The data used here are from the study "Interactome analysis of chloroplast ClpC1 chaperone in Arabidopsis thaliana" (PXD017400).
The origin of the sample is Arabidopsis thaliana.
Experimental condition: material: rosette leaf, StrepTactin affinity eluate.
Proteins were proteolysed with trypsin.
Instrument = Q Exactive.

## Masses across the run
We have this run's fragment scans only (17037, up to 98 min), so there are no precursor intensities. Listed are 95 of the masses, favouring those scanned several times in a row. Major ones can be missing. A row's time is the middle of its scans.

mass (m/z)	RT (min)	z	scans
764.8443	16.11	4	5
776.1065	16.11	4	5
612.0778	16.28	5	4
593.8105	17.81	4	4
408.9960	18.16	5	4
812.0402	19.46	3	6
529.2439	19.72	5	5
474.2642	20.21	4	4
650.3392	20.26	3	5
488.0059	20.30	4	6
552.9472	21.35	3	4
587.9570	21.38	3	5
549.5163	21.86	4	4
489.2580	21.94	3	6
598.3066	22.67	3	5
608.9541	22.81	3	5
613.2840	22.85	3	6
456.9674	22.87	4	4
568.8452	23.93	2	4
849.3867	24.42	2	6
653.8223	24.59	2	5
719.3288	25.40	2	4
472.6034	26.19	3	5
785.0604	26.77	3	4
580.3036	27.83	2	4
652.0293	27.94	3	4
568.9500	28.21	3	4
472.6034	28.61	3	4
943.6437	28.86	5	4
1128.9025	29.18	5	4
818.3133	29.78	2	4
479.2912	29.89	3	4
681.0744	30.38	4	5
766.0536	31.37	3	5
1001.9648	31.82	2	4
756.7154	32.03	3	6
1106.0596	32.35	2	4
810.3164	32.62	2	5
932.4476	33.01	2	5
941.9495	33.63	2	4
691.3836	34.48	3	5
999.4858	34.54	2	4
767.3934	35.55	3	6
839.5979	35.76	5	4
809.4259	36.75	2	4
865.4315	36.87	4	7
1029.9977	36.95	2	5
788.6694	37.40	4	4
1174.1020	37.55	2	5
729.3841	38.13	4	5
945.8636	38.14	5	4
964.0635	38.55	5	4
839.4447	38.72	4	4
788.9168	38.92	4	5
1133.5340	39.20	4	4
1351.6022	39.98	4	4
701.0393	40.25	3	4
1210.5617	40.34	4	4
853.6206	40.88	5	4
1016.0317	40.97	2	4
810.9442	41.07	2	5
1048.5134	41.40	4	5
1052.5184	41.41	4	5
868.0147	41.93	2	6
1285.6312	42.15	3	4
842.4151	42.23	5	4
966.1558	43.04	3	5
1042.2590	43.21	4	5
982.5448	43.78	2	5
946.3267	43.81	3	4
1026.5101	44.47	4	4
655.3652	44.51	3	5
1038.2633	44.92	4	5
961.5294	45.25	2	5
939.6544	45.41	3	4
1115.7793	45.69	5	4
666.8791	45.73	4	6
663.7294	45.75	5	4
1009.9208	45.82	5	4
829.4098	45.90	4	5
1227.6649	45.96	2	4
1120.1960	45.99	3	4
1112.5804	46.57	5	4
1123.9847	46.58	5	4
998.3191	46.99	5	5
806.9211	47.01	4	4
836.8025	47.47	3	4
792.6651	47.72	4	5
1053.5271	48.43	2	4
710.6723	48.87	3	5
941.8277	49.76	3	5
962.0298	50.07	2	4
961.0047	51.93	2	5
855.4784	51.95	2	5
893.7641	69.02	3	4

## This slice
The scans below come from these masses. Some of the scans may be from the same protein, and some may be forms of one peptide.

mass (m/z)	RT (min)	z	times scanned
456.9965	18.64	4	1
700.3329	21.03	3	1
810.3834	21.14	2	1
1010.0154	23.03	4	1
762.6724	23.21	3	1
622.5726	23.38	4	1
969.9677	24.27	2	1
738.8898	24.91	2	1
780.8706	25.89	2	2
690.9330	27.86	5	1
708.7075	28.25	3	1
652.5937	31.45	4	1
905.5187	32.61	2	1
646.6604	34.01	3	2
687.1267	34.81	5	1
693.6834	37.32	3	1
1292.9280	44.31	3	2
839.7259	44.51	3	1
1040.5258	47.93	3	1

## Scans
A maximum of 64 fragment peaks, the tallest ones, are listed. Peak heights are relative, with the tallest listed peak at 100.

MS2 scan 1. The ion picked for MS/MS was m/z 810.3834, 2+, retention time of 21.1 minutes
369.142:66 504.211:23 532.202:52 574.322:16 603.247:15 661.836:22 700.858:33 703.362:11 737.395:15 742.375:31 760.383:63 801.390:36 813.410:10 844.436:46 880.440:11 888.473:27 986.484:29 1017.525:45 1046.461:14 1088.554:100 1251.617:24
Call: (-17.03)-QGEAYAEKGEGGIAEK 99%
Source protein: Uncharacterized protein M7J2.50 (M7J2.50, O65604)
Peaks accounted for: y6 = 574.32 | y7 = 703.36 | y8 = 760.38 | y9 = 888.47 | y10 = 1017.53 | y11 = 1088.55 | y12 = 1251.62 | y13(2+) = 661.84 | b4 = 369.14 | b5 = 532.20 | b6 = 603.25 | b10 = 1046.46 | y8-H2O = 742.38 | a5 = 504.21 | prec-H2O(2+) = 801.39

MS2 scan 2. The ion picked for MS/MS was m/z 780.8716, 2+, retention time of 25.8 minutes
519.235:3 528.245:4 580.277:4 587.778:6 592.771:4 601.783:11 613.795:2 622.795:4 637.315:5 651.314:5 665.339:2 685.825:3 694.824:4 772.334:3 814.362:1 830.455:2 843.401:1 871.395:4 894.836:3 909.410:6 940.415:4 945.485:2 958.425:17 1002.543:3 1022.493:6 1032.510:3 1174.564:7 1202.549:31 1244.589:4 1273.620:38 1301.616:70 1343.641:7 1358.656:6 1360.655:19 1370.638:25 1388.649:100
Call: SGPDSDGRVSPFVSPG 99%
Source protein: Flocculation protein (DUF1296) (At3g07660, Q0WUY5)
Peaks accounted for: y10 = 1002.54 | b8 = 772.33 | b9 = 871.40 | b10 = 958.43 | b11(2+) = 528.25 | b12 = 1202.55 | b12(2+) = 601.78 | b13 = 1301.62 | b13(2+) = 651.31 | b14 = 1388.65 | b14(2+) = 694.82 | b10-H2O = 940.42 | b11-H2O(2+) = 519.24 | b12-H2O(2+) = 592.77 | b14-H2O = 1370.64 | b14-H2O(2+) = 685.83 | a9 = 843.40 | a13 = 1273.62 | a14 = 1360.66

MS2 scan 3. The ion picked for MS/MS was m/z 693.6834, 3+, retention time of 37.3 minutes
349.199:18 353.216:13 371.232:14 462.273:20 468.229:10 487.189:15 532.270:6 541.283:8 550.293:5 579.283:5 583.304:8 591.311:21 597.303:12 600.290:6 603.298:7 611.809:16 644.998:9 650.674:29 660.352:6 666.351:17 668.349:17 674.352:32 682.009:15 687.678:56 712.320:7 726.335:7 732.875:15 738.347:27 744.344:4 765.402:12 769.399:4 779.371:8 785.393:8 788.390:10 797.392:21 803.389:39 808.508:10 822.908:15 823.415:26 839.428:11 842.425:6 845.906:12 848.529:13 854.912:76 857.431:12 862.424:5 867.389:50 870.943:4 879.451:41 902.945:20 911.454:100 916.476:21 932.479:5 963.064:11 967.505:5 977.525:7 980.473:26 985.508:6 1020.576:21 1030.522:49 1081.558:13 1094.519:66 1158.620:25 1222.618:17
Call: EKLDEELKNIEM(+15.99)EISSR 99%
Source protein: UPF0496 protein At3g28290 (At3g28290, P0DI78)
Peaks accounted for: y4 = 462.27 | y5 = 591.31 | y6 = 738.35 | y7 = 867.39 | y8 = 980.47 | y9 = 1094.52 | y10 = 1222.62 | y10(2+) = 611.81 | y11(2+) = 668.35 | y12(2+) = 732.88 | y13(2+) = 797.39 | y14(2+) = 854.91 | y15(2+) = 911.45 | y16(3+) = 650.67 | b3 = 371.23 | b6 = 744.34 | b7 = 857.43 | b8 = 985.51 | b9(2+) = 550.29 | y6-CH4SO = 674.35 | y7-CH4SO = 803.39 | y8-CH4SO = 916.48 | y9-CH4SO = 1030.52 | y10-CH4SO = 1158.62 | y10-NH3(2+) = 603.30 | y13-CH4SO(2+) = 765.40 | y13-H2O(2+) = 788.39 | y14-CH4SO(2+) = 822.91 | y14-H2O(2+) = 845.91 | y15-CH4SO(2+) = 879.45 | y15-NH3(2+) = 902.95 | b3-H2O = 353.22 | b6-H2O = 726.34 | b7-H2O = 839.43 | b8-H2O = 967.51 | b9-H2O = 1081.56 | b9-H2O(2+) = 541.28 | prec-H2O(3+) = 687.68 | y14-CH4SO(2+) isotope = 823.42

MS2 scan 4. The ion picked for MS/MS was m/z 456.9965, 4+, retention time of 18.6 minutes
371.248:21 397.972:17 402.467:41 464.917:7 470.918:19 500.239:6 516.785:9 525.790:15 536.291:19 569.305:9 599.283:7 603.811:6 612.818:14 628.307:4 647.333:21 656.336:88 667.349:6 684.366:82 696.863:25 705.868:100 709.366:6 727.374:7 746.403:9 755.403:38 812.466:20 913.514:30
Call: AFPVVSSSHTKPSEPVR 99%
Source protein: Uncharacterized protein M7J2.50 (M7J2.50, O65604)
Peaks accounted for: y6 = 684.37 | y7 = 812.47 | y8 = 913.51 | y9(2+) = 525.79 | y10(2+) = 569.31 | y11(2+) = 612.82 | y12(2+) = 656.34 | y13(2+) = 705.87 | y13(3+) = 470.92 | y14(2+) = 755.40 | y15(3+) = 536.29 | y15(4+) = 402.47 | y6-NH3 = 667.35 | y9-H2O(2+) = 516.79 | y11-H2O(2+) = 603.81 | y12-H2O(2+) = 647.33 | y13-H2O(2+) = 696.86 | y14-H2O(2+) = 746.40

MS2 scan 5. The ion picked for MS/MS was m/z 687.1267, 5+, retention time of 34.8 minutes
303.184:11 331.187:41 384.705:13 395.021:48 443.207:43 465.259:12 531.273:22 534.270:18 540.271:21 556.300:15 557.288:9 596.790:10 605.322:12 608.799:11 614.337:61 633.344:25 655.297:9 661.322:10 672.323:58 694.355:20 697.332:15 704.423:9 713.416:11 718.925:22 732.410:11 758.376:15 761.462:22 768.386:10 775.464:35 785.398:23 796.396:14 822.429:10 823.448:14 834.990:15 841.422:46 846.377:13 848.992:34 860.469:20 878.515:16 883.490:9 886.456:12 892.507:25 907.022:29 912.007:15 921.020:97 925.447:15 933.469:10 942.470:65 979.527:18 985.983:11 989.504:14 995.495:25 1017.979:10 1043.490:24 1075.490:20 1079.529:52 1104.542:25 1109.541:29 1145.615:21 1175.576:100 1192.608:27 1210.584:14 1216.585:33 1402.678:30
Call: YPIEHGVVSNWDDM(+15.99)EKIWHHTFYNELR 99%
Source protein: Actin-8 (ACT8, Q96293) (or a close relative)
Peaks accounted for: y5 = 694.36 | y6 = 841.42 | y7 = 942.47 | y8 = 1079.53 | y8(2+) = 540.27 | y9 = 1216.59 | y9(2+) = 608.80 | y10 = 1402.68 | y11(2+) = 758.38 | y12(2+) = 822.43 | y15(2+) = 1017.98 | y16(2+) = 1075.49 | y19(3+) = 846.38 | b6 = 697.33 | b7 = 796.40 | y7-NH3 = 925.45 | y15-CH4SO(2+) = 985.98 | y16-CH4SO(2+) = 1043.49 | int(PIEHG) = 534.27
Likely also present: VVADEFVPWPSK [z=2] - b6 = 661.32 | y7 = 860.47 | y8 = 989.50 | y9 = 1104.54 | y10 = 1175.58

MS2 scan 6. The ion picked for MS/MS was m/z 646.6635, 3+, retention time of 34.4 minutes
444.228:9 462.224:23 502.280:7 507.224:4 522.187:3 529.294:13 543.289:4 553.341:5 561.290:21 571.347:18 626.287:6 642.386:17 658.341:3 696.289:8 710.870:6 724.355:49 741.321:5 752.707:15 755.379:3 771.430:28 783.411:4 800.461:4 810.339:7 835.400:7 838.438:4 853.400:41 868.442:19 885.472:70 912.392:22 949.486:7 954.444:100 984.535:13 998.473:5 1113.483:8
Call: KTLDIAENVTEYVDEAK 99%
Source protein: UPF0496 protein At3g28290 (At3g28290, P0DI78)
Peaks accounted for: y4 = 462.22 | y5 = 561.29 | y6 = 724.36 | y7 = 853.40 | y8 = 954.44 | b5 = 571.35 | b6 = 642.39 | b7 = 771.43 | b8 = 885.47 | b9 = 984.54 | b10(2+) = 543.29 | b5-H2O = 553.34 | b8-NH3 = 868.44

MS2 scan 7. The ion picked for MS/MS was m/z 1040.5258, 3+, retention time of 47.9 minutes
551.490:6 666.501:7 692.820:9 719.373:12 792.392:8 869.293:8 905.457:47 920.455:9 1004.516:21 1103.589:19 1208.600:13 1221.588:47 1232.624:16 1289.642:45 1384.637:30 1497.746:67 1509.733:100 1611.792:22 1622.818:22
Call: HLAEVNQQVSDYIIGYGEVVWENSTLR 90%
Source protein: UPF0496 protein At3g28290 (At3g28290, P0DI78)
Peaks accounted for: y6 = 719.37 | y7 = 905.46 | y8 = 1004.52 | y9 = 1103.59 | y10 = 1232.62 | y11 = 1289.64 | y13 = 1509.73 | y14 = 1622.82 | b7 = 792.39 | b8 = 920.46 | b11 = 1221.59 | b12 = 1384.64 | b12(2+) = 692.82 | b13 = 1497.75

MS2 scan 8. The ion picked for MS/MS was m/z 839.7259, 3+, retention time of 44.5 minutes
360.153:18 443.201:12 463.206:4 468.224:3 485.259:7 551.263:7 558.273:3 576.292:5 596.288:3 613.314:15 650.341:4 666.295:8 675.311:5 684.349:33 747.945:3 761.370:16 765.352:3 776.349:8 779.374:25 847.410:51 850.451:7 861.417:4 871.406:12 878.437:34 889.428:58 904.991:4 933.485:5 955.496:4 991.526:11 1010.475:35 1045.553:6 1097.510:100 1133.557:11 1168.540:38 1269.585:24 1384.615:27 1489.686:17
Call: LPSFMGQQPFDTASYYAQFYR 99%
Source protein: Flocculation protein (DUF1296) (At3g07660, Q0WUY5)
Peaks accounted for: y3 = 485.26 | y4 = 613.31 | y5 = 684.35 | y6 = 847.41 | y7 = 1010.48 | y8 = 1097.51 | y9 = 1168.54 | y10 = 1269.59 | y11 = 1384.62 | b5 = 576.29 | b7 = 761.37 | b8 = 889.43 | b10 = 1133.56 | y3-NH3 = 468.22 | y4-NH3 = 596.29 | b5-H2O = 558.27 | b8-H2O = 871.41 | b14-H2O = 1489.69 | int(PSFM) = 463.21

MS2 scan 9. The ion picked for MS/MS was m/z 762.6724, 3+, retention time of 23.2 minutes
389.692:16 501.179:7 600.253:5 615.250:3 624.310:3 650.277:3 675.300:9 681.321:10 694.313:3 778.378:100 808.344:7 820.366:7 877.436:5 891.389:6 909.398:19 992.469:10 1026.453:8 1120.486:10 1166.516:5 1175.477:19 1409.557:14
Call: AYGSGKEDTPNC(+71.04)DVPGFENSK 40%
Source protein: protein-synthesizing GTPase (At1g04170, A0A384KBB6), if the peptide is right
Peaks accounted for: y5 = 624.31 | y6 = 681.32 | y7 = 778.38 | y7(2+) = 389.69 | y8 = 877.44 | y9 = 992.47 | y10 = 1166.52 | y19(2+) = 1026.45 | b8 = 808.34 | b9 = 909.40 | b11 = 1120.49 | b13 = 1409.56 | b7-H2O = 675.30 | b9-H2O = 891.39 | int(PNC(+71.04)D) = 501.18

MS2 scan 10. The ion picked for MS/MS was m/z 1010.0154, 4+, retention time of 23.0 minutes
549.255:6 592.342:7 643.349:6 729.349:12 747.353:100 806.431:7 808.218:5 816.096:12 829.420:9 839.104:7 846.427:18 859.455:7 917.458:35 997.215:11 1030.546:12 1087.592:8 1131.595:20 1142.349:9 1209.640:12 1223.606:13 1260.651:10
Call: GAGSIKEWKPKPVVNHNTTQGSGASSTGETLAVPTEASDK 60%
Source protein: Flocculation protein (DUF1296) (At3g07660, Q0WUY5), if the peptide is right
Peaks accounted for: y5 = 549.26 | y7 = 747.35 | y8 = 846.43 | y9 = 917.46 | y10 = 1030.55 | y11 = 1131.60 | y12 = 1260.65 | b7 = 643.35 | b8 = 829.42 | y7-H2O = 729.35

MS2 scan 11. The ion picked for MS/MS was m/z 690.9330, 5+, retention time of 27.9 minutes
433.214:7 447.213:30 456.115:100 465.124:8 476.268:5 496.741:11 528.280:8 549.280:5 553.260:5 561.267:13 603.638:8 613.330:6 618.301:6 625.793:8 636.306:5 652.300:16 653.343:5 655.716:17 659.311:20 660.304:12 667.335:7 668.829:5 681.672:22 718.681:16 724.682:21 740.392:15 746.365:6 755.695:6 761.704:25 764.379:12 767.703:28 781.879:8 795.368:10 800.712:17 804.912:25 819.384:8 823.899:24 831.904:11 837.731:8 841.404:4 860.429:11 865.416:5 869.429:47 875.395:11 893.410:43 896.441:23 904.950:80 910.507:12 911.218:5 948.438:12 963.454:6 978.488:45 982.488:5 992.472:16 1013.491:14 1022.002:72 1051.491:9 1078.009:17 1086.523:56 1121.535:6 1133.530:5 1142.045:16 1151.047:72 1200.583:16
Call: SAPLSHNSQEVEESFAEEEFRHPTVHSIEK 90%
Source protein: Flocculation protein (DUF1296) (At3g07660, Q0WUY5)
Peaks accounted for: y4 = 476.27 | y5 = 613.33 | y8 = 910.51 | y12(2+) = 740.39 | y13(2+) = 804.91 | y14(2+) = 869.43 | y15(2+) = 904.95 | y15(3+) = 603.64 | y16(2+) = 978.49 | y17(2+) = 1022.00 | y17(3+) = 681.67 | y18(2+) = 1086.52 | y18(3+) = 724.68 | y19(2+) = 1151.05 | y19(3+) = 767.70 | y20(2+) = 1200.58 | y20(3+) = 800.71 | b10 = 1051.49 | b26(3+) = 992.47 | y14-H2O(2+) = 860.43 | y15-NH3(2+) = 896.44 | y17-NH3(2+) = 1013.49 | y18-NH3(2+) = 1078.01 | y19-H2O(2+) = 1142.05 | b11-NH3 = 1133.53 | int(PLSHN) = 549.28

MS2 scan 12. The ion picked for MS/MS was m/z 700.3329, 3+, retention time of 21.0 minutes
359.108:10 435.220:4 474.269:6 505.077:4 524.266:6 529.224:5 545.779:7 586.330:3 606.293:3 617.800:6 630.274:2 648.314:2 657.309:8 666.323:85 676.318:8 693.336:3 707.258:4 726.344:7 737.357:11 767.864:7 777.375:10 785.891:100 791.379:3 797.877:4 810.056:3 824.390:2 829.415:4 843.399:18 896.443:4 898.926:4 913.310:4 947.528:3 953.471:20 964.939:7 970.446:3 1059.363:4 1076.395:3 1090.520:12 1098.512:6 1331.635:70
Call: GLDQDPAAPGSHGGLSNYQSK 99%
Source protein: Uncharacterized protein M7J2.50 (M7J2.50, O65604)
Peaks accounted for: y6 = 726.34 | y8 = 896.44 | y9 = 953.47 | y10 = 1090.52 | y12(2+) = 617.80 | y13 = 1331.64 | y13(2+) = 666.32 | y15(2+) = 737.36 | y16(2+) = 785.89 | y17(2+) = 843.40 | y19(2+) = 964.94 | b5 = 529.22 | y13-H2O(2+) = 657.31 | y14-NH3(2+) = 693.34 | y16-NH3(2+) = 777.38 | y18-NH3(2+) = 898.93

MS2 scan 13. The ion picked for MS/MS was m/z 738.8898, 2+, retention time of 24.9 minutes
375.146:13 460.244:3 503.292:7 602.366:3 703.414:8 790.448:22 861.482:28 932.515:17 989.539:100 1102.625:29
Call: STGEIGAASTVSAIGR 65%; alternatively STGEIGAASTVSALGR 35%
These differ only by I and L, which have the same mass.
Source protein: Uncharacterized protein M7J2.50 (M7J2.50, O65604)
Fragments explained for the first candidate: y5 = 503.29 | y6 = 602.37 | y7 = 703.41 | y8 = 790.45 | y9 = 861.48 | y10 = 932.52 | y11 = 989.54 | y12 = 1102.63 | b4 = 375.15

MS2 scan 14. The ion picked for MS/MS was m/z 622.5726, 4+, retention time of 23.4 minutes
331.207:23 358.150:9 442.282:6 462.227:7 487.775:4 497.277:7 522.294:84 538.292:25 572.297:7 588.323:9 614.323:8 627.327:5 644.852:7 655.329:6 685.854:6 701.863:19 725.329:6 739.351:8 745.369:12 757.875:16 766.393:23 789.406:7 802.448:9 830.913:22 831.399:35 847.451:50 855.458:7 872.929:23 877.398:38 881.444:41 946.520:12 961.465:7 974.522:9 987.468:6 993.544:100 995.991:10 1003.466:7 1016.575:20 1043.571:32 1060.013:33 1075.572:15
Call: GVVIEDITEENNVTSGENKKPSK 90%
Source protein: Outer envelope protein 61 (OEP61, B7ZWR6)
Peaks accounted for: y9 = 974.52 | y9(2+) = 487.78 | y10 = 1075.57 | y10(2+) = 538.29 | y12(2+) = 644.85 | y13(2+) = 701.86 | y14(2+) = 766.39 | y15(2+) = 830.91 | y16(2+) = 881.44 | y19(2+) = 1060.01 | y14-NH3(2+) = 757.88 | y16-NH3(2+) = 872.93

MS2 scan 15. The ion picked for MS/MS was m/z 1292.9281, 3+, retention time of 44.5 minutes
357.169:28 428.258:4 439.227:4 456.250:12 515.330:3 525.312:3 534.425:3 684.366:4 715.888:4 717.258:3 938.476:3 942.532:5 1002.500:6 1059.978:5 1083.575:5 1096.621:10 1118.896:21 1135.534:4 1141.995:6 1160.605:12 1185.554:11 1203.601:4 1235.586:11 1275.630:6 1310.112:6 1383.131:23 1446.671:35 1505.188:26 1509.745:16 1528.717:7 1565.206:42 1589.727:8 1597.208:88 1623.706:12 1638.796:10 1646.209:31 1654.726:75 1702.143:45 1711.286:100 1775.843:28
Call: LNEVLDGQDEFFTSYDEVHESFDAM(+15.99)GLQENLLR 90%
Source protein: Eukaryotic initiation factor 4A-2 (TIF4A-2, P41377)
Peaks accounted for: y4 = 515.33 | y8 = 942.53 | y10 = 1160.61 | y11 = 1275.63 | y13 = 1509.75 | y14 = 1638.80 | y15 = 1775.84 | y18(2+) = 1059.98 | y21(2+) = 1235.59 | y27(2+) = 1597.21 | y28(2+) = 1654.73 | y29(2+) = 1711.29 | b4 = 456.25 | b6 = 684.37 | y10-CH4SO = 1096.62 | y27-CH4SO(2+) = 1565.21 | y28-NH3(2+) = 1646.21 | b4-NH3 = 439.23

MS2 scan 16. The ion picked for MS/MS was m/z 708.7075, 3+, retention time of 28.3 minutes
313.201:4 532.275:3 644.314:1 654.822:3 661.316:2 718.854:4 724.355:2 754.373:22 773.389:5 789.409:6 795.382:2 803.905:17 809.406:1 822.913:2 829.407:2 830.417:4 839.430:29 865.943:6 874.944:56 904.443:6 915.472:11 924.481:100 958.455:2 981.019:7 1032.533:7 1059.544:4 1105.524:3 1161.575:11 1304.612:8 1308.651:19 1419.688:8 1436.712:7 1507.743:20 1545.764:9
Call: YIVAAVAQFEKDKENDVGK 99%
Source protein: UPF0496 protein At3g28290 (At3g28290, P0DI78)
Peaks accounted for: y5 = 532.28 | y6 = 661.32 | y7 = 789.41 | y8 = 904.44 | y9 = 1032.53 | y10 = 1161.58 | y11 = 1308.65 | y11(2+) = 654.82 | y12 = 1436.71 | y12(2+) = 718.85 | y13 = 1507.74 | y13(2+) = 754.37 | y14(2+) = 803.91 | y15(2+) = 839.43 | y16(2+) = 874.94 | y17(2+) = 924.48 | y18(2+) = 981.02 | y12-NH3 = 1419.69 | y15-H2O(2+) = 830.42 | y16-H2O(2+) = 865.94 | y17-H2O(2+) = 915.47

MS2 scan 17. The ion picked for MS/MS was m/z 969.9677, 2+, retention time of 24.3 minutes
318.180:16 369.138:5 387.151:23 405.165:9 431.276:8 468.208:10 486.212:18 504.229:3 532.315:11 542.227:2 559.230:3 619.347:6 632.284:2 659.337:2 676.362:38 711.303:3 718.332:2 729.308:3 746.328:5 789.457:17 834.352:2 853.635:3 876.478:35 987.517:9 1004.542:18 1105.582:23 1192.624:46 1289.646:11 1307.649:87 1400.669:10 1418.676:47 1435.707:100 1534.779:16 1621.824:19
Call: STESVQDSTQSLGSTIGNK 99%
Source protein: Uncharacterized protein M7J2.50 (M7J2.50, O65604)
Peaks accounted for: y3 = 318.18 | y5 = 532.32 | y6 = 619.35 | y7 = 676.36 | y8 = 789.46 | y9 = 876.48 | y10 = 1004.54 | y11 = 1105.58 | y12 = 1192.62 | y13 = 1307.65 | y14 = 1435.71 | y15 = 1534.78 | y16 = 1621.82 | b4 = 405.17 | b5 = 504.23 | b6 = 632.28 | b8 = 834.35 | y7-NH3 = 659.34 | y10-NH3 = 987.52 | y13-H2O = 1289.65 | y14-NH3 = 1418.68 | b4-H2O = 387.15 | b5-H2O = 486.21 | b7-H2O = 729.31

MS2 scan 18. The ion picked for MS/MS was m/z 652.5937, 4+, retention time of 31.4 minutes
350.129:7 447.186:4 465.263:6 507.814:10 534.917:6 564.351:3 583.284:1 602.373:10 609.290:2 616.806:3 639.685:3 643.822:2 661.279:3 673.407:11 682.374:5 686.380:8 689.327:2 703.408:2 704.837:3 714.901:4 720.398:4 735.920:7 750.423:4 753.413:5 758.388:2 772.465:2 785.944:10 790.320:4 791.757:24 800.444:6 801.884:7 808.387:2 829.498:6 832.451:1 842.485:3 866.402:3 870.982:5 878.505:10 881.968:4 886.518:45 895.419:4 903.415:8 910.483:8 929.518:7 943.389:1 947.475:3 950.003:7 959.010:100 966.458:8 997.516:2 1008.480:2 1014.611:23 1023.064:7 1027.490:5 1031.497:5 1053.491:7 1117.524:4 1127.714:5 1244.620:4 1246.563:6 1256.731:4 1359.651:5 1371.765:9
Call: SFDVNKPGYEVDEIKGGVAGGSILR 99%
Source protein: protein-synthesizing GTPase (At1g04170, A0A384KBB6)
Peaks accounted for: y6 = 602.37 | y7 = 673.41 | y8 = 772.47 | y9 = 829.50 | y10 = 886.52 | y11 = 1014.61 | y11(2+) = 507.81 | y12(2+) = 564.35 | y13 = 1256.73 | y14 = 1371.77 | y14(2+) = 686.38 | y15(2+) = 735.92 | y16(2+) = 800.44 | y17(2+) = 881.97 | y18(2+) = 910.48 | y19(2+) = 959.01 | y19(3+) = 639.69 | y20(2+) = 1023.06 | y20(3+) = 682.37 | y21(3+) = 720.40 | y22(3+) = 753.41 | y23(3+) = 791.76 | b3 = 350.13 | b9 = 1008.48 | y19-H2O(2+) = 950.00 | int(PGYE) = 447.19

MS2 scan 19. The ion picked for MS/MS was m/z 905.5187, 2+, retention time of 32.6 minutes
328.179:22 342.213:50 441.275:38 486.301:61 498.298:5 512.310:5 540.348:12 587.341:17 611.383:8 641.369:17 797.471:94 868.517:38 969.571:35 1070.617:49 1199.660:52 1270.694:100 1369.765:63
Call: IVEVVAETTAPLTPIEK 99%
Source protein: Protein TIC 62, chloroplastic (TIC62, Q8H0U5)
Peaks accounted for: y4 = 486.30 | y5 = 587.34 | y7 = 797.47 | y8 = 868.52 | y9 = 969.57 | y10 = 1070.62 | y11 = 1199.66 | y12 = 1270.69 | y13 = 1369.77 | b4 = 441.28 | b5 = 540.35 | b6 = 611.38

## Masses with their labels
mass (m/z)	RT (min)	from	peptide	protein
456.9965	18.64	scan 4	AFPVVSSSHTKPSEPVR	M7J2.50
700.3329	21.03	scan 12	GLDQDPAAPGSHGGLSNYQSK	M7J2.50
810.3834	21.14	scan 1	(-17.03)-QGEAYAEKGEGGIAEK	M7J2.50
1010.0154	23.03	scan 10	GAGSIKEWKPKPVVNHNTTQGSGASSTGETLAVPTEASDK (uncertain)	Flocculation protein (DUF1296) (Q0WUY5), if the peptide is right
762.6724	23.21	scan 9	AYGSGKEDTPNC(+71.04)DVPGFENSK (only a guess)	protein-synthesizing GTPase (A0A384KBB6), if the peptide is right
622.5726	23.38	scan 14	GVVIEDITEENNVTSGENKKPSK	OEP61
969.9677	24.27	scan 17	STESVQDSTQSLGSTIGNK	M7J2.50
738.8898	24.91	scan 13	STGEIGAASTVSAIGR (I or L uncertain)	M7J2.50
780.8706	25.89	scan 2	SGPDSDGRVSPFVSPG	Flocculation protein (DUF1296) (Q0WUY5)
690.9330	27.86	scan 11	SAPLSHNSQEVEESFAEEEFRHPTVHSIEK	Flocculation protein (DUF1296) (Q0WUY5)
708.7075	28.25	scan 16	YIVAAVAQFEKDKENDVGK	At3g28290
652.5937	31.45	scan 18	SFDVNKPGYEVDEIKGGVAGGSILR	protein-synthesizing GTPase (A0A384KBB6)
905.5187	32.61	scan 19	IVEVVAETTAPLTPIEK	TIC62
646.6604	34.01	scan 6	KTLDIAENVTEYVDEAK	At3g28290
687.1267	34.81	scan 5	YPIEHGVVSNWDDM(+15.99)EKIWHHTFYNELR	ACT8 (or a close relative)
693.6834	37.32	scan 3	EKLDEELKNIEM(+15.99)EISSR	At3g28290
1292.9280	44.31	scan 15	LNEVLDGQDEFFTSYDEVHESFDAM(+15.99)GLQENLLR	TIF4A-2
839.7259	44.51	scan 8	LPSFMGQQPFDTASYYAQFYR	Flocculation protein (DUF1296) (Q0WUY5)
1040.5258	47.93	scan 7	HLAEVNQQVSDYIIGYGEVVWENSTLR	At3g28290

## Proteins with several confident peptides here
- Scans 1, 4, 12, 13 and 17: 5 peptides of Uncharacterized protein M7J2.50 (M7J2.50, O65604). These scans cover residues 114-130, 198-218, 226-241, 546-561 and 581-599 of its 627 residues.
- Scans 2, 8 and 11: 3 peptides of Flocculation protein (DUF1296) (At3g07660, Q0WUY5). These scans cover residues 410-439 and 524-560 of its 841 residues. Scan 10 may belong here too.
- Scans 3, 6, 7 and 16: 4 peptides of UPF0496 protein At3g28290 (At3g28290, P0DI78). These scans cover residues 69-95, 107-123, 128-146 and 196-212 of its 385 residues.